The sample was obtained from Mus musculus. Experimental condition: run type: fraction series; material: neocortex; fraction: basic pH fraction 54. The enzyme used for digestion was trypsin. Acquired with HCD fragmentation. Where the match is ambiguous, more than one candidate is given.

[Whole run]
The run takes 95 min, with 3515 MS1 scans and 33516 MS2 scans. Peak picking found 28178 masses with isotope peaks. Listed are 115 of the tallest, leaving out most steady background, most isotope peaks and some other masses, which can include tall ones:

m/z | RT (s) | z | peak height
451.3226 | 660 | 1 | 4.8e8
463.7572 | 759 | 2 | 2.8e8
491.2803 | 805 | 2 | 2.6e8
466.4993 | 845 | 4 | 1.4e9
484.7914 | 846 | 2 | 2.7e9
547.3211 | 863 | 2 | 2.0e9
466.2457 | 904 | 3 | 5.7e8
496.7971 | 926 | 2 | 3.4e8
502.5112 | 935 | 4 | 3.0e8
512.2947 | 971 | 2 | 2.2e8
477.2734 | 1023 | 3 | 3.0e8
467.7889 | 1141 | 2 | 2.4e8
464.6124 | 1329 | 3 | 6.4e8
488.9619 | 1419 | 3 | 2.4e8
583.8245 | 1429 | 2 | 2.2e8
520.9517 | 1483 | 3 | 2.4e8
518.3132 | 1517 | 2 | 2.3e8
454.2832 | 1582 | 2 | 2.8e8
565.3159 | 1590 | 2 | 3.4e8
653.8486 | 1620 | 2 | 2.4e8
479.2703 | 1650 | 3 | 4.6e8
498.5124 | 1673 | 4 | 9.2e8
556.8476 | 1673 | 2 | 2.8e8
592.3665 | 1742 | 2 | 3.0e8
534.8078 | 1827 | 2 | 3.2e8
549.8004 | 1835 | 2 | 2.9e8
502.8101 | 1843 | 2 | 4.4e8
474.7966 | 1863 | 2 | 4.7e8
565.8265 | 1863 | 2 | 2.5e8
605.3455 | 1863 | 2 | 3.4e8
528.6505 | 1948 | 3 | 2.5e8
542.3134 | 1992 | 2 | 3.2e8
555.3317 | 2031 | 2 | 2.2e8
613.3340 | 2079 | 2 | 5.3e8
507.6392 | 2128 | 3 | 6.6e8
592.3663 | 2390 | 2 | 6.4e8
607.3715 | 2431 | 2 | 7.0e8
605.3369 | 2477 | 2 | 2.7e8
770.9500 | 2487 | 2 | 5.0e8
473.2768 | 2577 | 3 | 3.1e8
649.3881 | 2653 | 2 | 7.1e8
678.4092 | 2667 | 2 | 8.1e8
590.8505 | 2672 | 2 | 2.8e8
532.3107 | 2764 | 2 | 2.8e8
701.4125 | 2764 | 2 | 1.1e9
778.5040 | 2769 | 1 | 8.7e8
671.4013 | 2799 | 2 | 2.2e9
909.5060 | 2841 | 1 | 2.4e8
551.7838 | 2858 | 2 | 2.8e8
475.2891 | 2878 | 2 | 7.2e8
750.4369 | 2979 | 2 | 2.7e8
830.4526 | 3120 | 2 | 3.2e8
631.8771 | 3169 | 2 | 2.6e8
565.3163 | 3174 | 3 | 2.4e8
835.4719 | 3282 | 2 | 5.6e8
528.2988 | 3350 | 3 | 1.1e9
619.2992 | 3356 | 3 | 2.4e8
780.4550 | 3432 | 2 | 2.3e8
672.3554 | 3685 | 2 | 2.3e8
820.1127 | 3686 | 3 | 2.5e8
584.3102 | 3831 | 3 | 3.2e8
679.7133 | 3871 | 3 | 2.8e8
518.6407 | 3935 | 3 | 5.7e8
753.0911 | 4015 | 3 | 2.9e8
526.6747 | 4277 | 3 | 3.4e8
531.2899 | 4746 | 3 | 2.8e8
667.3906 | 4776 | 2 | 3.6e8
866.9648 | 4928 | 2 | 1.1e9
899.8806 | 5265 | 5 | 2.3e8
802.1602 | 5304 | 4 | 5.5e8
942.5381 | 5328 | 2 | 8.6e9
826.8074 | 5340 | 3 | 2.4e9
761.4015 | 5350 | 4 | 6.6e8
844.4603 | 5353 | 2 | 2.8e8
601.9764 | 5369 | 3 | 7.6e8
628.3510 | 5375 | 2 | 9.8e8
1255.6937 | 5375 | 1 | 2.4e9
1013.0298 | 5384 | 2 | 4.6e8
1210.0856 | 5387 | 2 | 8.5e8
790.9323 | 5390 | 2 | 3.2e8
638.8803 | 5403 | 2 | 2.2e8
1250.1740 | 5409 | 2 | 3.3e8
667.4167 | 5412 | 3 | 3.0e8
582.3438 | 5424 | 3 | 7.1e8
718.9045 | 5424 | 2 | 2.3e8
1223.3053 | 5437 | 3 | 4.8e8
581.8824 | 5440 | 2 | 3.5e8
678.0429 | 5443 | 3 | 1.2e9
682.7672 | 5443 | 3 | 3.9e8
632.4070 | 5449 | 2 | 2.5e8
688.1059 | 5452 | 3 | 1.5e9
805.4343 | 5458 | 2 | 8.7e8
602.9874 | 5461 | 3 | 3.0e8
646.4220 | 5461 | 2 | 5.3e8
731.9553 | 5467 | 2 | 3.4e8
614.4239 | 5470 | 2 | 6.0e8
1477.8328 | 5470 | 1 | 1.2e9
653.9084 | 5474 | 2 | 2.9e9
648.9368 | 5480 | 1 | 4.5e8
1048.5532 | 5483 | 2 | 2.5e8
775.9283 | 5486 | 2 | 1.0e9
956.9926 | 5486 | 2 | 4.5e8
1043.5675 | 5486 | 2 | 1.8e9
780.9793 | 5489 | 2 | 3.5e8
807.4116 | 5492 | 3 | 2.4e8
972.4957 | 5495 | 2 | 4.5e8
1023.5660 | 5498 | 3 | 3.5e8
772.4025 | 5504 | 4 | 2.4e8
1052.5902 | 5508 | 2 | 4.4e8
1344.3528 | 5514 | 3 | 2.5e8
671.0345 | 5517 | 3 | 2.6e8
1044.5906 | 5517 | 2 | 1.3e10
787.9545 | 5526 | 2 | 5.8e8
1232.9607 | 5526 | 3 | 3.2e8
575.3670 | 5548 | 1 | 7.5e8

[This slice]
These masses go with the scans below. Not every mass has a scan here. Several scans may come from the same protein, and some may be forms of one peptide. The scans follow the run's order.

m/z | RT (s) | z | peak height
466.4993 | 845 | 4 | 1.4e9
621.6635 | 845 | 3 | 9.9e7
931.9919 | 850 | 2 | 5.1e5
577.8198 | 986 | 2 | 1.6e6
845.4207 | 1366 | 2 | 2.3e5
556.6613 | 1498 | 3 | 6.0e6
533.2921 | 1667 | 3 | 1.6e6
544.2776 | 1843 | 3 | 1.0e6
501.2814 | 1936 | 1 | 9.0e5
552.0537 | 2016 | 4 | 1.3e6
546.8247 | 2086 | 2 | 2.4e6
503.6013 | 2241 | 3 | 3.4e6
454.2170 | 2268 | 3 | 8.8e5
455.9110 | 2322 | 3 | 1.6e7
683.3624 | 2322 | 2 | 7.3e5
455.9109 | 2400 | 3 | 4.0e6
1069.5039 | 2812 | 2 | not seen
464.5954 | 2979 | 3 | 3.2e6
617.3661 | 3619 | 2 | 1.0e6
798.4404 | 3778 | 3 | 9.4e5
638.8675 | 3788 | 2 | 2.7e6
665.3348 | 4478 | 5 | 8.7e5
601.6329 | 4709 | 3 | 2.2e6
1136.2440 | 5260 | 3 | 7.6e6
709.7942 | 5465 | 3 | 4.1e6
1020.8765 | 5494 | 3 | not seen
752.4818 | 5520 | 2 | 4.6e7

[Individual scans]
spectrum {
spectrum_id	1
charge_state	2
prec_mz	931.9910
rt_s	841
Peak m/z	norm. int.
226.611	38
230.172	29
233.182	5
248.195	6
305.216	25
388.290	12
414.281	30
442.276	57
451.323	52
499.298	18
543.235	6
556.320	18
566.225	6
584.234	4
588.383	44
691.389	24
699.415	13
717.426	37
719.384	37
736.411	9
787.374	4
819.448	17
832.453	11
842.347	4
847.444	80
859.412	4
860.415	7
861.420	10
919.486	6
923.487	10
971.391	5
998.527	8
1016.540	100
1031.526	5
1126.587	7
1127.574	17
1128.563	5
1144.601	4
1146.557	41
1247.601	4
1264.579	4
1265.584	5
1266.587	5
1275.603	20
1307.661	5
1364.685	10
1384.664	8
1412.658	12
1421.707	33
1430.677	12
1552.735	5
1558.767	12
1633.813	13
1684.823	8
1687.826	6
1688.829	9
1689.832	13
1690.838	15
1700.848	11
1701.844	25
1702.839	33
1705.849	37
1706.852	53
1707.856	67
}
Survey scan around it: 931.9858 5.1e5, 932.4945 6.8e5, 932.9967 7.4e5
Annotated peaks:
| m/z | ion |
|---|---|
| 1016.540 | y6 |
| 847.444 | b5 |
| 442.276 | b1 |
| 451.323 | y1 |
| 588.383 | y2 |
| 1146.557 | b8 |
| 717.426 | y3 |
| 719.384 | b4 |
| 1421.707 | y10 |
| 414.281 | a1 |
| 305.216 | whole tag |
| 691.389 | a4 |
| 1275.603 | b9 |
| 499.298 | b2 |
| 556.320 | b3 |
| 1127.574 | y7-NH3 |
| 819.448 | a5 |
| 699.415 | y3-H2O |
| 1412.658 | b10 |
| 832.453 | y4 |
| 1364.685 | y9 |
| 923.487 | precursor-NH3++ |
| 1384.664 | a10 |
| 998.527 | y6-H2O |
| 1126.587 | y7-H2O |
| 566.225 | int. PSDEH |
| 919.486 | y5 |
| 1307.661 | y8 |
| 1031.526 | b7 |
| 1144.601 | y7 |
| 1247.601 | a9 |
Candidate sequences: {"[+304.2071]-HGGYQPSDEHK[+304.2071]": "99%"}
From: Creatine kinase B-type (Ckb, Q04447)

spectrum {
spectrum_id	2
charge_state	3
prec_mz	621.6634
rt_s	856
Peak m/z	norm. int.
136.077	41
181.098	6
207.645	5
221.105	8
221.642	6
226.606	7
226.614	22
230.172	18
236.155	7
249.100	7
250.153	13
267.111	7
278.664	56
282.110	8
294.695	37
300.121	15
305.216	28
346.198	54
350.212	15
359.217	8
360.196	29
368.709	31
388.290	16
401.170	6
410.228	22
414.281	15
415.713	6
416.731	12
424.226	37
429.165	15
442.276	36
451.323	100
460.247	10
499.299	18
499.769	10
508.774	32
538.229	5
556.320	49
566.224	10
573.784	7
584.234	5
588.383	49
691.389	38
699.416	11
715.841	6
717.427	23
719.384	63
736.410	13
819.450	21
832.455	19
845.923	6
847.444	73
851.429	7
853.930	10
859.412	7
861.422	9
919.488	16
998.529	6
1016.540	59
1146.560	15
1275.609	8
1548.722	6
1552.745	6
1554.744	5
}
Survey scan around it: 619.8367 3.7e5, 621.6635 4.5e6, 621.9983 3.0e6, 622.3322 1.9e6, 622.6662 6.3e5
Same neutral mass as scan 1, in a different charge state and at about the same time. The peaks in common include that scan's b8, b9, y1, y2, y3, y4, y5 and y6.
Annotated peaks:
| m/z | ion |
|---|---|
| 451.323 | y1 |
| 847.444 | b5 |
| 719.384 | b4 |
| 1016.540 | y6 |
| 278.664 | b3++ |
| 588.383 | y2 |
| 556.320 | b3 |
| 136.077 | immonium Y |
| 691.389 | a4 |
| 294.695 | y2++ |
| 424.226 | b5++ |
| 442.276 | b1 |
| 508.774 | y6++ |
| 360.196 | b4++ |
| 305.216 | whole tag |
| 717.427 | y3 |
| 819.450 | a5 |
| 832.455 | y4 |
| 499.299 | b2 |
| 919.488 | y5 |
| 414.281 | a1 |
| 429.165 | int. PSDE |
| 1146.560 | b8 |
| 350.212 | y3-H2O++ |
| 300.121 | int. PSD |
| 250.153 | b2++ |
| 416.731 | y4++ |
| 699.416 | y3-H2O |
| 460.247 | y5++ |
| 566.224 | int. PSDEH |
| 499.769 | y6-H2O++ |
| 359.217 | y3++ |
| 1275.609 | b9 |
| 282.110 | int. PSD-H2O |
| 573.784 | b8++ |
| 249.100 | int. EH-H2O |
| 267.111 | int. EH |
| 221.642 | b1++ |
| 998.529 | y6-H2O |
| 415.713 | b5-NH3++ |
Candidate sequences: {"[+304.2071]-HGGYQPSDEHK[+304.2071]": "99%"}
From: Creatine kinase B-type (Ckb, Q04447)

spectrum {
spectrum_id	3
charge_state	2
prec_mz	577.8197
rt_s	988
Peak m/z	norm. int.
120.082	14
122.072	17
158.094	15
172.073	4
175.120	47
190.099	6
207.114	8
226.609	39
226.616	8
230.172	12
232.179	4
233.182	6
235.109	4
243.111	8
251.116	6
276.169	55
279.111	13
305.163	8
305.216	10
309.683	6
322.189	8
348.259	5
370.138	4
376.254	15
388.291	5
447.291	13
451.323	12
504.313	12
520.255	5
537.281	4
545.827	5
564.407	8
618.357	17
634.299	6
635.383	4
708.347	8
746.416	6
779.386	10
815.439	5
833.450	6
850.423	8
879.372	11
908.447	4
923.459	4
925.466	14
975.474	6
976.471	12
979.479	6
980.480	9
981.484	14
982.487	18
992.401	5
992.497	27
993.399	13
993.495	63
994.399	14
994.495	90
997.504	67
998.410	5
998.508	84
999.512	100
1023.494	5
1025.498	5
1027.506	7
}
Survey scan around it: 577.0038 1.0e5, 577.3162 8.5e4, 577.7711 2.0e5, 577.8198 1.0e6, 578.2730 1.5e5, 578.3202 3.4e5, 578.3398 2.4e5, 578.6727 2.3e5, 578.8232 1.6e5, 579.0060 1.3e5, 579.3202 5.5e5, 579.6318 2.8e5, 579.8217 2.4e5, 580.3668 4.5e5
Annotated peaks:
| m/z | ion |
|---|---|
| 175.120 | y1 |
| 618.357 | b4 |
| 376.254 | b1 |
| 158.094 | y1-NH3 |
| 120.082 | immonium F |
| 447.291 | b2 |
| 504.313 | b3 |
| 305.216 | whole tag |
| 779.386 | y7 |
| 322.189 | y2 |
| 305.163 | y2-NH3 |
| 708.347 | y6 |
| 833.450 | b6 |
| 746.416 | b5 |
| 634.299 | y5-NH3 |
| 815.439 | b6-H2O |
| 348.259 | a1 |
| 520.255 | y4-NH3 |
| 537.281 | y4 |
Candidate sequences: {"[+304.2071]-AAGNQSFR": "99%"}
From: Isoform 2 of Mitochondrial import receptor subunit TOM34 (Tomm34, Q9CYG7-2)

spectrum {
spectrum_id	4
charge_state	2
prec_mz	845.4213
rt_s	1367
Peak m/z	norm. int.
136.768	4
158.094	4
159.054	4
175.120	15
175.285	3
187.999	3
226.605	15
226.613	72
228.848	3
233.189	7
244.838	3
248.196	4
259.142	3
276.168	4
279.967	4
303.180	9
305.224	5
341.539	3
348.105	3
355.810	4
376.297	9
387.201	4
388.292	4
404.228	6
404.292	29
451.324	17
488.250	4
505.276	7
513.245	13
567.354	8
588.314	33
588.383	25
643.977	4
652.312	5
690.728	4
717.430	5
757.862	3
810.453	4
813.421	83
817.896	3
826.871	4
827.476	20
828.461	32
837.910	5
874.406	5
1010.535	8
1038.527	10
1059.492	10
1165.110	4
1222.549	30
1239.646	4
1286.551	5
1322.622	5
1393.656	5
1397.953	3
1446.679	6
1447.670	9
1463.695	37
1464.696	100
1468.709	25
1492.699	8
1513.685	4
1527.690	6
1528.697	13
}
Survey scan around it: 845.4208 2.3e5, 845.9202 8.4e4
Annotated peaks:
| m/z | ion |
|---|---|
| 813.421 | precursor-CH4SO++ |
| 588.314 | y5-CH4SO |
| 1222.549 | y12-CH4SO |
| 175.120 | y1 |
| 1038.527 | b8 |
| 1059.492 | y11-CH4SO |
| 1010.535 | a8 |
| 567.354 | b2 |
| 505.276 | y4 |
| 404.228 | y3 |
| 652.312 | y5 |
| 1286.551 | y12 |
| 874.406 | y9-CH4SO |
| 488.250 | y4-NH3 |
| 276.168 | y2 |
| 158.094 | y1-NH3 |
| 387.201 | y3-NH3 |
| 259.142 | y2-NH3 |
Candidate sequences: {"[+304.2071]-VYGQGGGDM[+15.9949]TQTR": "90%"}
From: Svs2 protein (Semg1, Q3B802)

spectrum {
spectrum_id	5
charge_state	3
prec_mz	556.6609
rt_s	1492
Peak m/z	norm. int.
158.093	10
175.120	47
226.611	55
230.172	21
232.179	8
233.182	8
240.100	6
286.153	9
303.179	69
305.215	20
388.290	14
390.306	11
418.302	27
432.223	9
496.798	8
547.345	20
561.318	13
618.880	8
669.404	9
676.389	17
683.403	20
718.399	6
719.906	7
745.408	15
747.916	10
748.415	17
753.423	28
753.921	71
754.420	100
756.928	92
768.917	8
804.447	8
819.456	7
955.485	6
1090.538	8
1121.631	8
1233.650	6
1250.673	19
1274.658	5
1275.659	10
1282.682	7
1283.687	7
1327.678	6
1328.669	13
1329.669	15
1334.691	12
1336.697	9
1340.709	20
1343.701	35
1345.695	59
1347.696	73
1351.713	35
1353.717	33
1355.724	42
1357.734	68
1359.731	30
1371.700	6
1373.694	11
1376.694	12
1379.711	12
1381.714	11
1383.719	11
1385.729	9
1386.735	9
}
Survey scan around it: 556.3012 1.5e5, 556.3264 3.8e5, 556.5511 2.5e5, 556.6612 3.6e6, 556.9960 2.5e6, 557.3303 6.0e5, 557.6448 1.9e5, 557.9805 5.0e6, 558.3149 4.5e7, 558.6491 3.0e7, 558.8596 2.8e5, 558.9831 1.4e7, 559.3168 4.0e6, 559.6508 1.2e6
Annotated peaks:
| m/z | ion |
|---|---|
| 303.179 | y2 |
| 175.120 | y1 |
| 418.302 | b1 |
| 305.215 | whole tag |
| 547.345 | b2 |
| 683.403 | b6++ |
| 1250.673 | y7 |
| 676.389 | b3 |
| 561.318 | y6++ |
| 390.306 | a1 |
| 158.093 | y1-NH3 |
| 432.223 | y3 |
| 286.153 | y2-NH3 |
| 496.798 | y5++ |
| 804.447 | b4 |
| 618.880 | b5++ |
| 1121.631 | y6 |
| 819.456 | int. EEQK[+304.2071] |
| 1233.650 | y7-NH3 |
Candidate sequences: {"[+304.2071]-IEEQK[+304.2071]EQR": "99%"}
From: non-specific serine/threonine protein kinase (Tnik, B2RQ80)

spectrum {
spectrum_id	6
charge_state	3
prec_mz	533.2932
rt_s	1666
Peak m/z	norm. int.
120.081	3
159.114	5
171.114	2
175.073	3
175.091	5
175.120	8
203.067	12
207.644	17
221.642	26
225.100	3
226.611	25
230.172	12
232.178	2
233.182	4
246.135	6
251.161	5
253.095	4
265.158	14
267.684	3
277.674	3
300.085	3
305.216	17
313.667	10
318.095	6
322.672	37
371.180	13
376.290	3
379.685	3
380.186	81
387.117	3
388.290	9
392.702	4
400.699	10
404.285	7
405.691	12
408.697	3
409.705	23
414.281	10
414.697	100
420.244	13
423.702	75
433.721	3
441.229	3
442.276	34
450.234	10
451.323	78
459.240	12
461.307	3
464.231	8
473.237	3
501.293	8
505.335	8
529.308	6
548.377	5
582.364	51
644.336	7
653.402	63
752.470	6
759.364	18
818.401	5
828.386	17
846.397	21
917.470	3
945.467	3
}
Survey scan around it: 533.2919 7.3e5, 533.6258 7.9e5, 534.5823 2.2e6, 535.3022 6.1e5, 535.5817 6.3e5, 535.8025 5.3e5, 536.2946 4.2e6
Annotated peaks:
| m/z | ion |
|---|---|
| 414.697 | b5-H2O++ |
| 380.186 | b4++ |
| 451.323 | y1 |
| 423.702 | b5++ |
| 653.402 | y3 |
| 582.364 | y2 |
| 322.672 | b3++ |
| 442.276 | b1 |
| 221.642 | b1++ |
| 846.397 | b5 |
| 759.364 | b4 |
| 305.216 | whole tag |
| 828.386 | b5-H2O |
| 265.158 | b2++ |
| 371.180 | b4-H2O++ |
| 203.067 | int. SD |
| 414.281 | a1 |
| 313.667 | b3-H2O++ |
| 464.231 | b6-H2O++ |
| 644.336 | b3 |
| 529.308 | b2 |
| 318.095 | int. SDD |
| 752.470 | y4 |
| 818.401 | a5 |
| 175.073 | int. SD-CO |
| 945.467 | b6 |
| 300.085 | int. SDD-H2O |
| 917.470 | a6 |
| 473.237 | b6++ |
| 171.114 | int. VA |
Candidate sequences: {"[+304.2071]-HSDDSVAMK[+304.2071]": "99%"}
From: Voltage-gated inwardly rectifying potassium channel KCNH7 (Kcnh7, Q9ER47)

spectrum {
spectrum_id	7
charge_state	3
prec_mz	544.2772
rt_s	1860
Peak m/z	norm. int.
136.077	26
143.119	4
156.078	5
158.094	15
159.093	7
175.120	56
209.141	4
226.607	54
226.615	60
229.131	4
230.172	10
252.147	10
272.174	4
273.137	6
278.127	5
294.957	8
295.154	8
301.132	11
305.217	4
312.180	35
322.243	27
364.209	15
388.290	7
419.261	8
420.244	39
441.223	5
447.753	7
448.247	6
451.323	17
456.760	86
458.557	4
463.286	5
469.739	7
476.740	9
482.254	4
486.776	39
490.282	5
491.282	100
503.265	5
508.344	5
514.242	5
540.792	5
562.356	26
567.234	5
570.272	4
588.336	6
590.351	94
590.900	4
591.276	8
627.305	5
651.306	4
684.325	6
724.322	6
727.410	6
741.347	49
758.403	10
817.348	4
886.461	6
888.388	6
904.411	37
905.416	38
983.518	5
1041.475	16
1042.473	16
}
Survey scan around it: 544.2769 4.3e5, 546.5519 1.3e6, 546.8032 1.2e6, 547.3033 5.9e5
Annotated peaks:
| m/z | ion |
|---|---|
| 491.282 | b2 |
| 590.351 | b3 |
| 175.120 | y1 |
| 741.347 | y6 |
| 420.244 | b1 |
| 905.416 | y7 13C |
| 904.411 | y7 |
| 312.180 | y2 |
| 136.077 | immonium Y |
| 562.356 | a3 |
| 1041.475 | y8 |
| 1042.473 | y8 13C |
| 158.094 | y1-NH3 |
| 364.209 | b4++ |
| 301.132 | int. HY |
| 295.154 | y2-NH3 |
| 159.093 | immonium W |
| 727.410 | b4 |
| 684.325 | y5 |
| 273.137 | int. HY-CO |
| 724.322 | y6-NH3 |
| 463.286 | a2 |
| 441.223 | y3 |
| 627.305 | y4 |
| 305.217 | whole tag |
Candidate sequences: {"[+304.2071]-DAVHYGGWEHR": "99%"}
From: Neutral alpha-glucosidase AB (Ganab, Q8BHN3)

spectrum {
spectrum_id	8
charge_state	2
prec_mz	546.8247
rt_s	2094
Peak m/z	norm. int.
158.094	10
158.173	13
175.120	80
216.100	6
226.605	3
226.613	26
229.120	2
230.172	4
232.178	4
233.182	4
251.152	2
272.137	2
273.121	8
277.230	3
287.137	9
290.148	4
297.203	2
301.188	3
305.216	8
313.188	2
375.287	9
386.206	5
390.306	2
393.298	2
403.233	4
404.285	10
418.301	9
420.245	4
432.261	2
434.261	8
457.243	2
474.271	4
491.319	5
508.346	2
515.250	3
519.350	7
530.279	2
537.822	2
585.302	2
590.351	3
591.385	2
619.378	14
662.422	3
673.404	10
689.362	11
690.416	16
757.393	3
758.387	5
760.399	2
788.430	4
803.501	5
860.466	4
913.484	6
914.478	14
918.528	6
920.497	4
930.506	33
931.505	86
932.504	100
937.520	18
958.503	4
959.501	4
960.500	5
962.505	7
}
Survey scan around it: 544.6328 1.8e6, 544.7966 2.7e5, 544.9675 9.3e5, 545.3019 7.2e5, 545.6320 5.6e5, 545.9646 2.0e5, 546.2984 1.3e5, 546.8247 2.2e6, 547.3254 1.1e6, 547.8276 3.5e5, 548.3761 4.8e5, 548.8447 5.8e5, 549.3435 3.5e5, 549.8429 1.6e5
Annotated peaks:
| m/z | ion |
|---|---|
| 175.120 | y1 |
| 690.416 | b4 |
| 619.378 | b3 |
| 689.362 | y6 |
| 158.094 | y1-NH3 |
| 404.285 | b1 |
| 287.137 | int. SQA |
| 273.121 | y2-NH3 |
| 305.216 | whole tag |
| 918.528 | b6 |
| 803.501 | b5 |
| 491.319 | b2 |
| 386.206 | y3-NH3 |
| 474.271 | y4 |
| 290.148 | y2 |
| 403.233 | y3 |
| 662.422 | a4 |
| 313.188 | int. QAL |
| 457.243 | y4-NH3 |
| 591.385 | a3 |
| 537.822 | precursor-H2O++ |
| 272.137 | y2-H2O |
| 585.302 | y5-NH3 |
Candidate sequences: {"[+304.2071]-VSQALDR": "99%"}
From: U3 small nucleolar RNA-associated protein 15 homolog (Utp15, Q8C7V3)

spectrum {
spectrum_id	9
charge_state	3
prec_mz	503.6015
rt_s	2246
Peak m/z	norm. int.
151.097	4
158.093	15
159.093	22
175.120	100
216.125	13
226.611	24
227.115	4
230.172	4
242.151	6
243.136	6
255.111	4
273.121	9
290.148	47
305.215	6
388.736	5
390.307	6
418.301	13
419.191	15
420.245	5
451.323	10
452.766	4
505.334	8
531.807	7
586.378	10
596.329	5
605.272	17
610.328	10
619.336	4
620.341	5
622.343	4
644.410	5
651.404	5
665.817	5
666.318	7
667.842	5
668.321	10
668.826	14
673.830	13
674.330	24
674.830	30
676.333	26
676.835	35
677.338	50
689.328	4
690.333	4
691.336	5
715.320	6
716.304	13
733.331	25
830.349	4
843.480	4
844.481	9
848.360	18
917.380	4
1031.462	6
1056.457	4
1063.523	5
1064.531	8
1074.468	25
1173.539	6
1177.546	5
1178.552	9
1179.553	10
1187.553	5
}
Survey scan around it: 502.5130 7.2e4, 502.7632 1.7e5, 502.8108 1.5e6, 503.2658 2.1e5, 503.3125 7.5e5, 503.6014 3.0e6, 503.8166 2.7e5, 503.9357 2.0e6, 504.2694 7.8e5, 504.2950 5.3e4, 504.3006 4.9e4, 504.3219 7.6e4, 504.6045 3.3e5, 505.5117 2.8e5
Annotated peaks:
| m/z | ion |
|---|---|
| 175.120 | y1 |
| 290.148 | y2 |
| 733.331 | y5 |
| 1074.468 | y8-NH3 |
| 159.093 | immonium W |
| 848.360 | y6 |
| 605.272 | y4 |
| 158.093 | y1-NH3 |
| 419.191 | y3 |
| 418.301 | b1 |
| 716.304 | y5-NH3 |
| 610.328 | b7++ |
| 273.121 | y2-NH3 |
| 505.334 | b2 |
| 390.307 | a1 |
| 305.215 | whole tag |
| 715.320 | y5-H2O |
| 667.842 | b8++ |
| 644.410 | b3-NH3 |
| 388.736 | b4++ |
| 452.766 | b5++ |
| 830.349 | y6-H2O |
Candidate sequences: {"[+304.2071]-LSRDQWEDR": "99%"}
From: Ezrin (Ezr, P26040)

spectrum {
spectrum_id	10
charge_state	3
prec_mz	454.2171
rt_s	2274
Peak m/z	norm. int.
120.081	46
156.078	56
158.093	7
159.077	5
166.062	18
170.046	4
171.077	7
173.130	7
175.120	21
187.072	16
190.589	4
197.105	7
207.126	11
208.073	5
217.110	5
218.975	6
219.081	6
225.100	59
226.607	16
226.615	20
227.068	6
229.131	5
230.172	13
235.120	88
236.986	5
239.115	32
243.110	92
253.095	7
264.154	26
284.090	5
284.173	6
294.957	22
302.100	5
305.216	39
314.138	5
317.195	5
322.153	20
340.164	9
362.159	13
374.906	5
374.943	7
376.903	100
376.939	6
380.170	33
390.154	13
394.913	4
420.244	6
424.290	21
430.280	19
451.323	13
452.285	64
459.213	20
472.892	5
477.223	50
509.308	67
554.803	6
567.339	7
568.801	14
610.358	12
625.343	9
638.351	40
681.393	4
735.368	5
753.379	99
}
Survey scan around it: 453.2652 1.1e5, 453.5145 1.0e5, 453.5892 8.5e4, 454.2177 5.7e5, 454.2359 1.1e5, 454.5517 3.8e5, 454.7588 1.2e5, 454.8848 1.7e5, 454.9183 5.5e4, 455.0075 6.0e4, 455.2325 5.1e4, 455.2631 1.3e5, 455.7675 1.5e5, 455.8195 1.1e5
Annotated peaks:
| m/z | ion |
|---|---|
| 753.379 | b4 |
| 243.110 | y2 |
| 235.120 | int. PH |
| 509.308 | b2 |
| 452.285 | b1 |
| 225.100 | y2-H2O |
| 156.078 | y1 |
| 477.223 | y4 |
| 120.081 | immonium F |
| 638.351 | b3 |
| 305.216 | whole tag |
| 380.170 | y3 |
| 239.115 | y4++ |
| 424.290 | a1 |
| 459.213 | y4-H2O |
| 322.153 | int. PHS |
| 187.072 | int. GE |
| 362.159 | y3-H2O |
| 610.358 | a3 |
| 207.126 | int. PH-CO |
| 302.100 | int. GED |
| 735.368 | b4-H2O |
| 159.077 | int. GE-CO |
| 284.090 | int. GED-H2O |
| 190.589 | y3++ |
Candidate sequences: {"[+304.2071]-FGEDMPHSH": "99%"}
From: Protein deacetylase HDAC6 (Hdac6, Q9Z2V5)

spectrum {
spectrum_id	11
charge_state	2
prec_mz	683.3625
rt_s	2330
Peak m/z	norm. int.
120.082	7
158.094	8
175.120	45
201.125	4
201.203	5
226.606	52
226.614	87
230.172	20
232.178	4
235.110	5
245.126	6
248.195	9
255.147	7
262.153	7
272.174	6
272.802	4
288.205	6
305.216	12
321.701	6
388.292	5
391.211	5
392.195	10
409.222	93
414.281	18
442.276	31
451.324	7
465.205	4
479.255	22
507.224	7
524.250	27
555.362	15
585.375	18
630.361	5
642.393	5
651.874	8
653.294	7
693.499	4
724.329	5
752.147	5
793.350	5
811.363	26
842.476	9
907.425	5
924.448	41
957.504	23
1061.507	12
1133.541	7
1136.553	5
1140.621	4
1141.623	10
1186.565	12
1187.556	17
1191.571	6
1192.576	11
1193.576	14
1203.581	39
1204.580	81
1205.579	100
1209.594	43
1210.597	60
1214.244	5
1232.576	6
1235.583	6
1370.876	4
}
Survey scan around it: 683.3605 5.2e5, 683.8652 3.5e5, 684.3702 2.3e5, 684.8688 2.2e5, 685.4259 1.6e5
Annotated peaks:
| m/z | ion |
|---|---|
| 409.222 | y3 |
| 175.120 | y1 |
| 924.448 | y8 |
| 442.276 | b1 |
| 524.250 | y4 |
| 811.363 | y7 |
| 957.504 | b6 |
| 479.255 | b6++ |
| 414.281 | a1 |
| 555.362 | b2 |
| 305.216 | whole tag |
| 392.195 | y3-NH3 |
| 842.476 | b5 |
| 158.094 | y1-NH3 |
| 507.224 | y4-NH3 |
| 120.082 | immonium F |
| 262.153 | y2 |
| 653.294 | y5 |
| 245.126 | y2-NH3 |
| 907.425 | y8-NH3 |
| 724.329 | y6 |
| 642.393 | b3 |
| 793.350 | y7-H2O |
| 391.211 | y3-H2O |
Candidate sequences: {"[+304.2071]-HLSAEDFSR": "99%"}
From: Dematin (Dmtn, Q9WV69)

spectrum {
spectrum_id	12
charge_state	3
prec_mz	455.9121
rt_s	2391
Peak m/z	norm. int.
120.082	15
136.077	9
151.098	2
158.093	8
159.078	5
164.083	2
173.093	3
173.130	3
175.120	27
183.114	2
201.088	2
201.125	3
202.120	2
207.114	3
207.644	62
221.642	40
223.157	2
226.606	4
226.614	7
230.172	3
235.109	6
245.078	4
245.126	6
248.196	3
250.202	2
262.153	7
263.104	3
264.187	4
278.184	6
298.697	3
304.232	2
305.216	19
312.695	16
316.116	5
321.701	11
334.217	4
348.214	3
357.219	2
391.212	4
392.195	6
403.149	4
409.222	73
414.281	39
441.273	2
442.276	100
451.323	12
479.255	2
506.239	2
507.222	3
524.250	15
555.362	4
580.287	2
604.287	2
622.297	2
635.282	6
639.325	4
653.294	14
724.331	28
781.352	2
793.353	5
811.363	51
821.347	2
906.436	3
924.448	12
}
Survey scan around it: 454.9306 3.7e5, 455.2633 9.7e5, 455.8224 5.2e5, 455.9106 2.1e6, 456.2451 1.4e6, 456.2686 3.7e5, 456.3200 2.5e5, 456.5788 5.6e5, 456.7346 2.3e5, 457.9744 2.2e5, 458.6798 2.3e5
Same neutral mass as scan 11, in a different charge state. Shared peaks include scan 11's y1, y2, y3, y4, y5, y6, y7 and y8.
Annotated peaks:
| m/z | ion |
|---|---|
| 442.276 | b1 |
| 409.222 | y3 |
| 811.363 | y7 |
| 221.642 | b1++ |
| 414.281 | a1 |
| 724.331 | y6 |
| 175.120 | y1 |
| 305.216 | whole tag |
| 312.695 | b3-H2O++ |
| 524.250 | y4 |
| 120.082 | immonium F |
| 653.294 | y5 |
| 924.448 | y8 |
| 321.701 | b3++ |
| 158.093 | y1-NH3 |
| 262.153 | y2 |
| 245.126 | y2-NH3 |
| 235.109 | int. FS |
| 278.184 | b2++ |
| 392.195 | y3-NH3 |
| 635.282 | y5-H2O |
| 793.353 | y7-H2O |
| 159.078 | int. SA |
| 316.116 | int. AED |
| 555.362 | b2 |
| 403.149 | int. SAED |
| 245.078 | int. ED |
| 391.212 | y3-H2O |
| 201.125 | int. LS |
| 173.130 | int. LS-CO |
| 906.436 | y8-H2O |
| 173.093 | int. AE-CO |
| 507.222 | y4-NH3 |
| 348.214 | b4-H2O++ |
| 263.104 | int. DF |
| 207.114 | int. FS-CO |
| 201.088 | int. AE |
| 357.219 | b4++ |
| 183.114 | int. LS-H2O |
| 506.239 | y4-H2O |
| 479.255 | b6++ |
Candidate sequences: {"[+304.2071]-HLSAEDFSR": "99%"}
From: Dematin (Dmtn, Q9WV69)

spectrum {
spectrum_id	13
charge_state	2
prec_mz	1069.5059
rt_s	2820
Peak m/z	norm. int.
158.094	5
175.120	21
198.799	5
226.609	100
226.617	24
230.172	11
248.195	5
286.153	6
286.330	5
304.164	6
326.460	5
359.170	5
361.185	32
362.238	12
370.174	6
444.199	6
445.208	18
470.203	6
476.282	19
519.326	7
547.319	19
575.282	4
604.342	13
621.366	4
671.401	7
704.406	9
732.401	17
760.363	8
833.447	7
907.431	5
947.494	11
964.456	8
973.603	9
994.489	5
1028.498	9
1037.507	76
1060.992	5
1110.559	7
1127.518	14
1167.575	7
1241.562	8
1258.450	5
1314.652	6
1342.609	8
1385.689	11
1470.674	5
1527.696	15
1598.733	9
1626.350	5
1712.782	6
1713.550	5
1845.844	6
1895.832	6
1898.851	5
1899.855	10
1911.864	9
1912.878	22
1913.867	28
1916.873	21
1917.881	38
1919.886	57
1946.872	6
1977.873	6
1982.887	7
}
Annotated peaks:
| m/z | ion |
|---|---|
| 1037.507 | precursor-CH4SO++ |
| 175.120 | y1 |
| 547.319 | b3 |
| 476.282 | b2 |
| 732.401 | b5 |
| 1527.696 | y14-CH4SO |
| 1127.518 | y10-CH4SO |
| 604.342 | b4 |
| 362.238 | b1 |
| 947.494 | b7 |
| 1385.689 | b11 |
| 704.406 | a5 |
| 1598.733 | y15-CH4SO |
| 760.363 | y7-CH4SO |
| 1342.609 | y12-CH4SO |
| 964.456 | y9-CH4SO |
| 1241.562 | y11-CH4SO |
| 833.447 | b6 |
| 1167.575 | b9 |
| 519.326 | a3 |
| 1110.559 | b8 |
| 304.164 | y2 |
| 1712.782 | y16-CH4SO |
| 1314.652 | b10 |
| 1946.872 | b16-NH3 |
| 286.153 | y2-H2O |
| 907.431 | y8-CH4SO |
| 1060.992 | precursor-NH3++ |
| 1470.674 | y13-CH4SO |
| 158.094 | y1-NH3 |
| 575.282 | y5-CH4SO |
Candidate sequences: {"[+304.2071]-GNAGQTNYGFANSTM[+15.9949]ER": "99%"}
From: Fatty acid synthase (Fasn, P19096)

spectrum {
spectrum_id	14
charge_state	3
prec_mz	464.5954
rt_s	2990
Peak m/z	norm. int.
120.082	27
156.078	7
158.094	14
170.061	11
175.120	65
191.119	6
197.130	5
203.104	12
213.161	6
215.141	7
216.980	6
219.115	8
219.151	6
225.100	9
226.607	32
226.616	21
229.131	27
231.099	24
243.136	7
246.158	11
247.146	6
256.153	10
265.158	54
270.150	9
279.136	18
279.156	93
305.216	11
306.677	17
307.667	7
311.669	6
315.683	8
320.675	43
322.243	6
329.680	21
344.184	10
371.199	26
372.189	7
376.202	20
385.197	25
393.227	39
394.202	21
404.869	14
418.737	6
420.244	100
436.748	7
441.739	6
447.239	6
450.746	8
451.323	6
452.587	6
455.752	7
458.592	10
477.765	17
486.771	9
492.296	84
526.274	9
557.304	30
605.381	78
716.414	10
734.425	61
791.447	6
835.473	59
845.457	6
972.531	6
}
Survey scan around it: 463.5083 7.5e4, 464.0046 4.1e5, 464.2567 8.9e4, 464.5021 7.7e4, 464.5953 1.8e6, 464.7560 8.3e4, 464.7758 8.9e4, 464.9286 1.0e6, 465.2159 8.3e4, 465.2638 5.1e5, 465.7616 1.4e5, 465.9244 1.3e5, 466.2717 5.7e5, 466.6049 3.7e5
Annotated peaks:
| m/z | ion |
|---|---|
| 420.244 | b1 |
| 279.156 | b2++ |
| 492.296 | y4 |
| 605.381 | y5 |
| 175.120 | y1 |
| 734.425 | y6 |
| 835.473 | y7 |
| 320.675 | b3-H2O++ |
| 393.227 | y3 |
| 557.304 | b2 |
| 120.082 | immonium F |
| 229.131 | y2-NH3 |
| 385.197 | b4-H2O++ |
| 231.099 | int. TE |
| 394.202 | b4++ |
| 329.680 | b3++ |
| 376.202 | y3-NH3 |
| 477.765 | y8-H2O++ |
| 158.094 | y1-NH3 |
| 203.104 | int. TE-CO |
| 305.216 | whole tag |
| 246.158 | y2 |
| 344.184 | int. TEI |
| 458.592 | precursor-H2O+++ |
| 716.414 | y6-H2O |
| 270.150 | b2-H2O++ |
| 486.771 | y8++ |
| 450.746 | b5++ |
| 219.115 | int. FA |
| 215.141 | int. EI-CO |
| 243.136 | int. EI |
| 247.146 | int. VF |
| 972.531 | y8 |
| 213.161 | int. IV |
| 441.739 | b5-H2O++ |
| 191.119 | int. FA-CO |
| 219.151 | int. VF-CO |
Candidate sequences: {"[+304.2071]-DHTEIVFAR": "99%"}
From: Sodium/potassium-transporting ATPase subunit alpha-2 (Atp1a2, Q6PIE5)

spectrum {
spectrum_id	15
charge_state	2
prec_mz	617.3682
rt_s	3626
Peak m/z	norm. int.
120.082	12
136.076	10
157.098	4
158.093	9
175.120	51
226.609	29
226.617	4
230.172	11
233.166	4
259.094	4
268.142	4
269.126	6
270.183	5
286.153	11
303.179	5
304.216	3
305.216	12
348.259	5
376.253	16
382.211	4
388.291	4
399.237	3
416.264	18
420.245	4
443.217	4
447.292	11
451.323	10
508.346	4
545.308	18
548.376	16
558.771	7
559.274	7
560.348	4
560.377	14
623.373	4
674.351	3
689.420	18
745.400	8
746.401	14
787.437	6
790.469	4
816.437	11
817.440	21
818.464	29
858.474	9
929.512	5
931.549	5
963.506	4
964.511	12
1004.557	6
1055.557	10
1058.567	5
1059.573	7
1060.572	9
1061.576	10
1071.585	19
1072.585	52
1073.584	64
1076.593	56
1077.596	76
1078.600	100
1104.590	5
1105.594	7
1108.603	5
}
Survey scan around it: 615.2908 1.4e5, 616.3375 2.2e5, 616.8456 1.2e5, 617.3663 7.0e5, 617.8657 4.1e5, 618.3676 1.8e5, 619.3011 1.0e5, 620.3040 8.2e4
Annotated peaks:
| m/z | ion |
|---|---|
| 175.120 | y1 |
| 818.464 | b5 |
| 689.420 | b4 |
| 545.308 | y4 |
| 416.264 | y3 |
| 376.253 | b1 |
| 560.377 | b3 |
| 305.216 | whole tag |
| 286.153 | y2-NH3 |
| 447.292 | b2 |
| 858.474 | y7 |
| 158.093 | y1-NH3 |
| 787.437 | y6 |
| 303.179 | y2 |
| 931.549 | b6 |
| 348.259 | a1 |
| 790.469 | a5 |
| 443.217 | int. ALEE |
| 399.237 | y3-NH3 |
| 674.351 | y5 |
Candidate sequences: {"[+304.2071]-AALEELQR": "90%"}
From: Gamma-tubulin complex component 3 (Tubgcp3, P58854) (or a close relative)

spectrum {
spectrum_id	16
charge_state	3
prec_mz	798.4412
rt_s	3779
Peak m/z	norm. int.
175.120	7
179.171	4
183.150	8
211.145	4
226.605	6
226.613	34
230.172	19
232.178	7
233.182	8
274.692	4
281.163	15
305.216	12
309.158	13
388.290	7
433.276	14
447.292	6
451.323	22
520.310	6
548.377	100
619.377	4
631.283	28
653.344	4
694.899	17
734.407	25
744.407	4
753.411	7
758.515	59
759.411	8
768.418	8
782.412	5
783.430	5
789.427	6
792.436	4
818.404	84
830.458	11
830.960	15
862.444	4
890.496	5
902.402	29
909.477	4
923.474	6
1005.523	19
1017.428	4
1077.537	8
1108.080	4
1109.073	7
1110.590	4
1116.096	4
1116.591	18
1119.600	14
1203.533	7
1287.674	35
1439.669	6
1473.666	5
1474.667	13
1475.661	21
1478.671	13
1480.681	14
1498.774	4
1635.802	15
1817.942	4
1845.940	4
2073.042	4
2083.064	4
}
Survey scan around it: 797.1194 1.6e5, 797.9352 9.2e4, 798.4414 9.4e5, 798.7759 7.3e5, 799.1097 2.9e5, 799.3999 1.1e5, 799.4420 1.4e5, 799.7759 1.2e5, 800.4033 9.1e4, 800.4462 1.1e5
Annotated peaks:
| m/z | ion |
|---|---|
| 548.377 | y2 |
| 818.404 | b14++ |
| 758.515 | y4 |
| 1287.674 | b10-H2O |
| 734.407 | b4 |
| 451.323 | y1 |
| 1005.523 | b7 |
| 694.899 | y11++ |
| 830.960 | y14++ 13C |
| 1635.802 | b14 |
| 433.276 | b1 |
| 305.216 | whole tag |
| 830.458 | y14++ |
| 183.150 | int. PL-CO |
| 520.310 | b2 |
| 923.474 | b16++ |
| 890.496 | b6 |
| 619.377 | b3 |
| 1817.942 | a16 |
| 653.344 | b10++ |
| 1845.940 | b16 |
| 211.145 | int. PL |
| 274.692 | y2++ |
| 792.436 | precursor-H2O+++ |
Candidate sequences: {"[+304.2071]-QSVDGVDSGRGTGDPLPK[+304.2071]": "99%"}
From: Elongin-A (Eloa, Q8CB77)

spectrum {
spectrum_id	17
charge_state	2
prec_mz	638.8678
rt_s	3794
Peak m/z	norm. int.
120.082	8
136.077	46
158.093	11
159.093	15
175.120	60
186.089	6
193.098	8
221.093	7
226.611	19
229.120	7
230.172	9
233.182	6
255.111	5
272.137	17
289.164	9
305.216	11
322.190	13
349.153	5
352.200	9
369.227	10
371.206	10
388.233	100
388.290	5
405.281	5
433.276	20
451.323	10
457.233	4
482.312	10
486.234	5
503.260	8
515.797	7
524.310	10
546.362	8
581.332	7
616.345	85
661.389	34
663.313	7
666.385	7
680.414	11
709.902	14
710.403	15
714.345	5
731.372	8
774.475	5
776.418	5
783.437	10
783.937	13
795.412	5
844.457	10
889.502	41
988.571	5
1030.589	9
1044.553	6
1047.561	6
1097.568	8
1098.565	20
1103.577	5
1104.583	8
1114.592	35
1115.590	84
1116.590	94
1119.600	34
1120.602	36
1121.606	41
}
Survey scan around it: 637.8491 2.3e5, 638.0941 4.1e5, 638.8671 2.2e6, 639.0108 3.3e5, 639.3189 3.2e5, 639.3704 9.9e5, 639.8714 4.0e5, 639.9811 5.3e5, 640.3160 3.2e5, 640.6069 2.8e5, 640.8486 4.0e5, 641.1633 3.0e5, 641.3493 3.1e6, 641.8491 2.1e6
Annotated peaks:
| m/z | ion |
|---|---|
| 388.233 | y3 |
| 616.345 | y5 |
| 175.120 | y1 |
| 889.502 | b5 |
| 661.389 | b3 |
| 433.276 | b1 |
| 272.137 | y2-NH3 |
| 158.093 | y1-NH3 |
| 305.216 | whole tag |
| 371.206 | y3-NH3 |
| 844.457 | y7 |
| 289.164 | y2 |
| 731.372 | y6 |
| 503.260 | y4 |
| 546.362 | b2 |
| 486.234 | y4-NH3 |
| 774.475 | b4 |
| 405.281 | a1 |
| 988.571 | b6 |
| 714.345 | y6-NH3 |
| 457.233 | int. IDLD |
Candidate sequences: {"[+304.2071]-QIDLDVNR": "99%"}
From: USP6 N-terminal-like protein (Usp6nl, Q80XC3)

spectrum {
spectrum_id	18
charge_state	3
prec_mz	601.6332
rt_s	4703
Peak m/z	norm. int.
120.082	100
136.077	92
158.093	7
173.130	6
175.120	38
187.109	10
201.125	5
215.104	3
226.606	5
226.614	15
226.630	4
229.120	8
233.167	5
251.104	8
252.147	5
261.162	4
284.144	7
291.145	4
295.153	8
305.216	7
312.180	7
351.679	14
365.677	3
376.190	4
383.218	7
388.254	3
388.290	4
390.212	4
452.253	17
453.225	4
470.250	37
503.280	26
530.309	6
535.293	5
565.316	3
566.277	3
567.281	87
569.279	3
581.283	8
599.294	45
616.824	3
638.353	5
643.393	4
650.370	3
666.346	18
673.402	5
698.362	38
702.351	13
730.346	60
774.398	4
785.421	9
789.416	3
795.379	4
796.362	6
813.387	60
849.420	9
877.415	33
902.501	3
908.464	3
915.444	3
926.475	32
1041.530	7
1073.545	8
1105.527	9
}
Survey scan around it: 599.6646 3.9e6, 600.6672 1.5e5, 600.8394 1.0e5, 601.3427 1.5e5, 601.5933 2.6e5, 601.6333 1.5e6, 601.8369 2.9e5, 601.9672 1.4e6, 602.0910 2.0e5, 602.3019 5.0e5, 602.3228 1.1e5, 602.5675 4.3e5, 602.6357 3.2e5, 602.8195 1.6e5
Annotated peaks:
| m/z | ion |
|---|---|
| 120.082 | immonium F |
| 136.077 | immonium Y |
| 567.281 | b2 |
| 730.346 | b3 |
| 813.387 | y7 |
| 599.294 | y5 |
| 175.120 | y1 |
| 698.362 | y6 |
| 470.250 | y4 |
| 877.415 | b4 |
| 926.475 | y8 |
| 503.280 | b2-CH4SO |
| 666.346 | b3-CH4SO |
| 452.253 | b1 |
| 702.351 | a3 |
| 187.109 | int. DV-CO |
| 1105.527 | b6 |
| 849.420 | a4 |
| 295.153 | y2-NH3 |
| 581.283 | y5-H2O |
| 1073.545 | y9 |
| 229.120 | int. LD |
| 312.180 | y2 |
| 305.216 | whole tag |
| 1041.530 | b6-CH4SO |
| 158.093 | y1-NH3 |
| 383.218 | y3 |
| 796.362 | y7-NH3 |
| 201.125 | int. LD-CO |
| 233.167 | int. FL-CO |
| 376.190 | int. FLD |
| 795.379 | y7-H2O |
| 453.225 | y4-NH3 |
| 261.162 | int. FL |
| 291.145 | y5-H2O++ |
| 908.464 | y8-H2O |
| 215.104 | int. DV |
Candidate sequences: {"[+304.2071]-M[+15.9949]DYFLDVESAHR": "99%"}
From: Phosphatase and actin regulator 1 (Phactr1, Q2M3X8)

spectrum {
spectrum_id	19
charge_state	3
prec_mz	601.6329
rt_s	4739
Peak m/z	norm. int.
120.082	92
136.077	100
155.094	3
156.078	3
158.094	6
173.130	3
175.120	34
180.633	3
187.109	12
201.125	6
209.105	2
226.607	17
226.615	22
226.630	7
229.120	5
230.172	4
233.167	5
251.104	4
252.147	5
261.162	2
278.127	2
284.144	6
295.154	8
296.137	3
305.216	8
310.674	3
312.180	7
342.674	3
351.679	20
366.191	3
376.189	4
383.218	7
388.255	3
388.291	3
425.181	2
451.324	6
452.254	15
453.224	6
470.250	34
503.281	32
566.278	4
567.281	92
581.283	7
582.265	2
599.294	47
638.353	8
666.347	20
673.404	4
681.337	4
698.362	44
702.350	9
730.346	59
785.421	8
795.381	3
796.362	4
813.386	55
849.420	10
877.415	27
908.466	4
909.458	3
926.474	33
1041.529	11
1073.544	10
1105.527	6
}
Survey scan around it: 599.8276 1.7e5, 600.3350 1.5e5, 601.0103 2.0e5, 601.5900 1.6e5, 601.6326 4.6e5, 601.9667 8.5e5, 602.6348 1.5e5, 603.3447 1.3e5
Same precursor as scan 18. The peaks in common include scan 18's y2, y3, y4, y5, y6, y7, y8 and y9.
Annotated peaks:
| m/z | ion |
|---|---|
| 136.077 | immonium Y |
| 120.082 | immonium F |
| 567.281 | b2 |
| 730.346 | b3 |
| 813.386 | y7 |
| 599.294 | y5 |
| 698.362 | y6 |
| 470.250 | y4 |
| 175.120 | y1 |
| 926.474 | y8 |
| 503.281 | b2-CH4SO |
| 877.415 | b4 |
| 666.347 | b3-CH4SO |
| 452.254 | b1 |
| 1041.529 | b6-CH4SO |
| 1073.544 | y9 |
| 849.420 | a4 |
| 702.350 | a3 |
| 305.216 | whole tag |
| 295.154 | y2-NH3 |
| 581.283 | y5-H2O |
| 312.180 | y2 |
| 383.218 | y3 |
| 158.094 | y1-NH3 |
| 201.125 | int. LD-CO |
| 453.224 | y4-NH3 |
| 1105.527 | b6 |
| 229.120 | int. LD |
| 233.167 | int. FL-CO |
| 796.362 | y7-NH3 |
| 376.189 | int. FLD |
| 681.337 | y6-NH3 |
| 908.466 | y8-H2O |
| 795.381 | y7-H2O |
| 296.137 | int. SAH |
| 366.191 | y3-NH3 |
| 278.127 | int. SAH-H2O |
| 209.105 | int. AH |
| 261.162 | int. FL |
| 582.265 | y5-NH3 |
| 425.181 | int. ESAH |
Candidate sequences: {"[+304.2071]-M[+15.9949]DYFLDVESAHR": "99%"}
From: Phosphatase and actin regulator 1 (Phactr1, Q2M3X8)

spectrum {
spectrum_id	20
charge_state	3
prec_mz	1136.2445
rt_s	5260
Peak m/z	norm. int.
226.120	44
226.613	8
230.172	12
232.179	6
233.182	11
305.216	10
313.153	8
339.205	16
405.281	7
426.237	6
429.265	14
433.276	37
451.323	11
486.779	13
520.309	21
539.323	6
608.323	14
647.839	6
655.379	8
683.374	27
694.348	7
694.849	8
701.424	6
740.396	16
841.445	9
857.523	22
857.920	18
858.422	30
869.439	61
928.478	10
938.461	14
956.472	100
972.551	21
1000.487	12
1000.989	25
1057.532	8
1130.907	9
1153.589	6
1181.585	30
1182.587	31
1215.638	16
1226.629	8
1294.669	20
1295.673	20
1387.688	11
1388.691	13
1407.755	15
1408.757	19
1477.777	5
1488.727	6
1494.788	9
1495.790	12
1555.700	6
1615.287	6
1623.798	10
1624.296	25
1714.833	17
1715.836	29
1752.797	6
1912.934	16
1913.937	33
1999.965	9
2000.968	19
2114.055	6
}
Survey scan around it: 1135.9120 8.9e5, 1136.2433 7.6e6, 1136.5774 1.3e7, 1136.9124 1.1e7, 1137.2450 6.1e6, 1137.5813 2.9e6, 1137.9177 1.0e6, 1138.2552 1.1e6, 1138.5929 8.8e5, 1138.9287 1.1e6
Annotated peaks:
| m/z | ion |
|---|---|
| 956.472 | b6 |
| 869.439 | b5 |
| 226.120 | int. PQ |
| 433.276 | b1 |
| 1913.937 | y14 13C |
| 1182.587 | b8 13C |
| 1181.585 | b8 |
| 858.422 | y12++ 13C |
| 1715.836 | y12 13C |
| 683.374 | b3 |
| 1000.989 | y15++ 13C |
| 857.523 | y4 |
| 520.309 | b2 |
| 972.551 | y5 |
| 1295.673 | b9 13C |
| 1294.669 | b9 |
| 2000.968 | y15 13C |
| 1408.757 | b10 13C |
| 857.920 | y12++ |
| 1714.833 | y12 |
| 740.396 | b4 |
| 1912.934 | y14 |
| 339.205 | int. PQL |
| 1215.638 | y7 |
| 1407.755 | b10 |
| 938.461 | b6-H2O |
| 429.265 | y4++ |
| 608.323 | y7++ |
| 1388.691 | y9 13C |
| 486.779 | y5++ |
| 1000.487 | y15++ |
| 1495.790 | b11 13C |
| 1387.688 | y9 |
| 451.323 | y1 |
| 305.216 | whole tag |
| 928.478 | a6 |
| 841.445 | a5 |
| 1999.965 | y15 |
| 1494.788 | b11 |
| 655.379 | a3 |
| 694.849 | y9++ 13C |
| 313.153 | int. SPQ |
| 405.281 | a1 |
| 694.348 | y9++ |
| 701.424 | y3 |
| 1153.589 | a8 |
| 539.323 | int. PQLLS |
| 426.237 | int. SPQL |
Candidate sequences: {"[+304.2071]-QSYGESPQLLSPTPTEGDQDDRSYK[+304.2071]": "99%"}
From: Actin-binding LIM protein 2 (Ablim2, D3Z0Y4)

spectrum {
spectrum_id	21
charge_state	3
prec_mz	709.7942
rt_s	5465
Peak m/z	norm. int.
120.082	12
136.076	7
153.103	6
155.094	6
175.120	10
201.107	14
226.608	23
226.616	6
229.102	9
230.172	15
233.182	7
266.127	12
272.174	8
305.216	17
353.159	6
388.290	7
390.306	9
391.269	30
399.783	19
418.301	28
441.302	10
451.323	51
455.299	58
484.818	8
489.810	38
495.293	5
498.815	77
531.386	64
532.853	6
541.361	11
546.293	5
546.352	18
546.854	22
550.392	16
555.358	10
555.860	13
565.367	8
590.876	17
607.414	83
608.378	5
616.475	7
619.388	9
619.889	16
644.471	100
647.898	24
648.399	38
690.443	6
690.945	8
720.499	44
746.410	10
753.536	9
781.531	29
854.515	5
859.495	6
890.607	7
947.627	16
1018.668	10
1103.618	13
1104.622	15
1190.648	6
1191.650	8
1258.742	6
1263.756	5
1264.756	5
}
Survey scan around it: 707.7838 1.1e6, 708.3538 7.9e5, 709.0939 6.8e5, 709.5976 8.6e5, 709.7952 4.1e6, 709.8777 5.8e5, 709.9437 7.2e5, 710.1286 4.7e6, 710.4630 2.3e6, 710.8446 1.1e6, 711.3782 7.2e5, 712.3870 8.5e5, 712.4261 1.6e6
Annotated peaks:
| m/z | ion |
|---|---|
| 644.471 | b3 |
| 607.414 | y3 |
| 498.815 | b6++ |
| 531.386 | b2 |
| 455.299 | b5++ |
| 451.323 | y1 |
| 720.499 | y4 |
| 489.810 | b6-H2O++ |
| 391.269 | b4++ |
| 781.531 | b4 |
| 418.301 | b1 |
| 647.898 | b10++ |
| 546.854 | b7-H2O++ 13C |
| 546.352 | b7-H2O++ |
| 590.876 | b8++ |
| 305.216 | whole tag |
| 947.627 | y7 |
| 550.392 | y2 |
| 555.860 | b7++ 13C |
| 266.127 | int. HQ |
| 555.358 | b7++ |
| 1018.668 | y8 |
| 753.536 | a4 |
| 619.388 | b9++ |
| 390.306 | a1 |
| 890.607 | y6 |
| 616.475 | a3 |
| 353.159 | int. HQS |
Candidate sequences: {"[+304.2071]-LLIHQSLAGGIIGVK[+304.2071]": "99%"}
From: Heterogeneous nuclear ribonucleoprotein K (Hnrnpk, P61979)

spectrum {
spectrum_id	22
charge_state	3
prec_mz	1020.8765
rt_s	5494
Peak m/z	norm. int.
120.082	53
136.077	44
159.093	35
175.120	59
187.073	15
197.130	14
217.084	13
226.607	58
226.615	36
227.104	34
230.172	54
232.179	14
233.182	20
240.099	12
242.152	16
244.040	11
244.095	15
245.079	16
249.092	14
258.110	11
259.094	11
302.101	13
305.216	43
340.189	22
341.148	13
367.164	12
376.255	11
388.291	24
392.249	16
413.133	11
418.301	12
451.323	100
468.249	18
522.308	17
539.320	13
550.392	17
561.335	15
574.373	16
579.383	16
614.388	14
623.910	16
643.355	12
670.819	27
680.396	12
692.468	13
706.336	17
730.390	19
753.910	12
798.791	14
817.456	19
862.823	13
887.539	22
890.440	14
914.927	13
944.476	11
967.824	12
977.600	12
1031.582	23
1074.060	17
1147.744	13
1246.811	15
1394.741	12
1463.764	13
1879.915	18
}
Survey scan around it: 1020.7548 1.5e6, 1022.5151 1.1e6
Annotated peaks:
| m/z | ion |
|---|---|
| 451.323 | y1 |
| 136.077 | immonium Y |
| 305.216 | whole tag |
| 887.539 | y10++ |
| 574.373 | y4++ |
| 623.910 | y5++ |
| 187.073 | b2 |
| 1246.811 | y5 |
| 614.388 | y2 |
| 302.101 | int. GED |
| 1147.744 | y4 |
| 413.133 | b4-H2O |
Candidate sequences: {"[+42.0106]-SGEDEQQEQTIAEDLVVTK[+304.2071]YK[+304.2071]": "90%"}
From: Proliferation-associated protein 2G4 (Pa2g4, P50580)

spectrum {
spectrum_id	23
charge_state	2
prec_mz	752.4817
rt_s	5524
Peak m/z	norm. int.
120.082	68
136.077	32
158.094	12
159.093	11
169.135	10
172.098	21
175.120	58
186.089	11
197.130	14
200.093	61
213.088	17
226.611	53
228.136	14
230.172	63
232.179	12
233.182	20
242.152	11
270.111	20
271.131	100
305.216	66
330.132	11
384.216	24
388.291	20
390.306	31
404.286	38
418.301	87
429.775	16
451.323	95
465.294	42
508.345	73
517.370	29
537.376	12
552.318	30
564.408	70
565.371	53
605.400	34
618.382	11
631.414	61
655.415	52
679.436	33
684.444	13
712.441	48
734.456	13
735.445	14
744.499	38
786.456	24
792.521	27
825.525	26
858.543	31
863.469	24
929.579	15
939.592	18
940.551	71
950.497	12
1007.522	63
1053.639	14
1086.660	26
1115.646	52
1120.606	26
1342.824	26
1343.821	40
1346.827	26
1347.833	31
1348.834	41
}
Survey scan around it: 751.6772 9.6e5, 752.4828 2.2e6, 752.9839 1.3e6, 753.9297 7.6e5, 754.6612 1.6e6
Annotated peaks:
| m/z | ion |
|---|---|
| 451.323 | y1 |
| 418.301 | b1 |
| 940.551 | b5 |
| 564.408 | y2 |
| 120.082 | immonium F |
| 305.216 | whole tag |
| 565.371 | b2 |
| 712.441 | b3 |
| 679.436 | y3 |
| 390.306 | a1 |
| 792.521 | y4 |
| 825.525 | b4 |
| 1086.660 | y6 |
| 939.592 | y5 |
| 1053.639 | b6 |
| 684.444 | a3 |
| 537.376 | a2 |
Candidate sequences: {"[+304.2071]-LFFLDLK[+304.2071]": "99%"}
From: Long-chain fatty acid transport protein 1 (Slc27a1, Q60714)

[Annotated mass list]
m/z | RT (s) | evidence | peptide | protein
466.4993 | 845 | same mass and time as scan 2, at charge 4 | [+304.2071]-HGGYQPSDEHK[+304.2071] | Ckb
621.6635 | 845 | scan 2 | [+304.2071]-HGGYQPSDEHK[+304.2071] | Ckb
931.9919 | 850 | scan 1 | [+304.2071]-HGGYQPSDEHK[+304.2071] | Ckb
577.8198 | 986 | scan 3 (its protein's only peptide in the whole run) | [+304.2071]-AAGNQSFR | Tomm34 (rests on one peptide)
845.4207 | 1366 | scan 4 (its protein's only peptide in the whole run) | [+304.2071]-VYGQGGGDM[+15.9949]TQTR | Semg1 (rests on one peptide)
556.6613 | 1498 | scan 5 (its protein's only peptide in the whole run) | [+304.2071]-IEEQK[+304.2071]EQR | Tnik (rests on one peptide)
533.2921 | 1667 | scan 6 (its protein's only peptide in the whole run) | [+304.2071]-HSDDSVAMK[+304.2071] | Kcnh7 (rests on one peptide)
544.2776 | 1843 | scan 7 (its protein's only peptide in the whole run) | [+304.2071]-DAVHYGGWEHR | Ganab (rests on one peptide)
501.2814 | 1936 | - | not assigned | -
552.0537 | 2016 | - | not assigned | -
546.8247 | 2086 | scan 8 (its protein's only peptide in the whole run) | [+304.2071]-VSQALDR | Utp15 (rests on one peptide)
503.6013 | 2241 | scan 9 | [+304.2071]-LSRDQWEDR | Ezr
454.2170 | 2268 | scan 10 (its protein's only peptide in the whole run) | [+304.2071]-FGEDMPHSH | Hdac6 (rests on one peptide)
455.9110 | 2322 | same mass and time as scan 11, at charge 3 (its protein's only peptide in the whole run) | [+304.2071]-HLSAEDFSR | Dmtn (rests on one peptide)
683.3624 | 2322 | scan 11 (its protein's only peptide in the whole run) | [+304.2071]-HLSAEDFSR | Dmtn (rests on one peptide)
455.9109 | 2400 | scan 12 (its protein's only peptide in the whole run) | [+304.2071]-HLSAEDFSR | Dmtn (rests on one peptide)
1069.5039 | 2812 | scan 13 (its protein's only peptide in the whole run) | [+304.2071]-GNAGQTNYGFANSTM[+15.9949]ER | Fasn (rests on one peptide)
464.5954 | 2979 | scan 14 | [+304.2071]-DHTEIVFAR | Atp1a2
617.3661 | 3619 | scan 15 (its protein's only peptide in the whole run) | [+304.2071]-AALEELQR | Tubgcp3 (or a close relative) (rests on one peptide)
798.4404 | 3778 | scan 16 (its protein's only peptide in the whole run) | [+304.2071]-QSVDGVDSGRGTGDPLPK[+304.2071] | Eloa (rests on one peptide)
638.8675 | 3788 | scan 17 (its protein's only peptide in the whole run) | [+304.2071]-QIDLDVNR | Usp6nl (rests on one peptide)
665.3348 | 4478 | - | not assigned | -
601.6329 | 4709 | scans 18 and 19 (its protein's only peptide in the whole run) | [+304.2071]-M[+15.9949]DYFLDVESAHR | Phactr1 (rests on one peptide)
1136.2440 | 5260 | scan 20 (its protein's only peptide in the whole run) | [+304.2071]-QSYGESPQLLSPTPTEGDQDDRSYK[+304.2071] | Ablim2 (rests on one peptide)
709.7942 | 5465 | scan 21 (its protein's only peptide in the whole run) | [+304.2071]-LLIHQSLAGGIIGVK[+304.2071] | Hnrnpk (rests on one peptide)
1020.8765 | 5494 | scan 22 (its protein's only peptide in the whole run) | [+42.0106]-SGEDEQQEQTIAEDLVVTK[+304.2071]YK[+304.2071] | Pa2g4 (rests on one peptide)
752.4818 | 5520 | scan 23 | [+304.2071]-LFFLDLK[+304.2071] | Slc27a1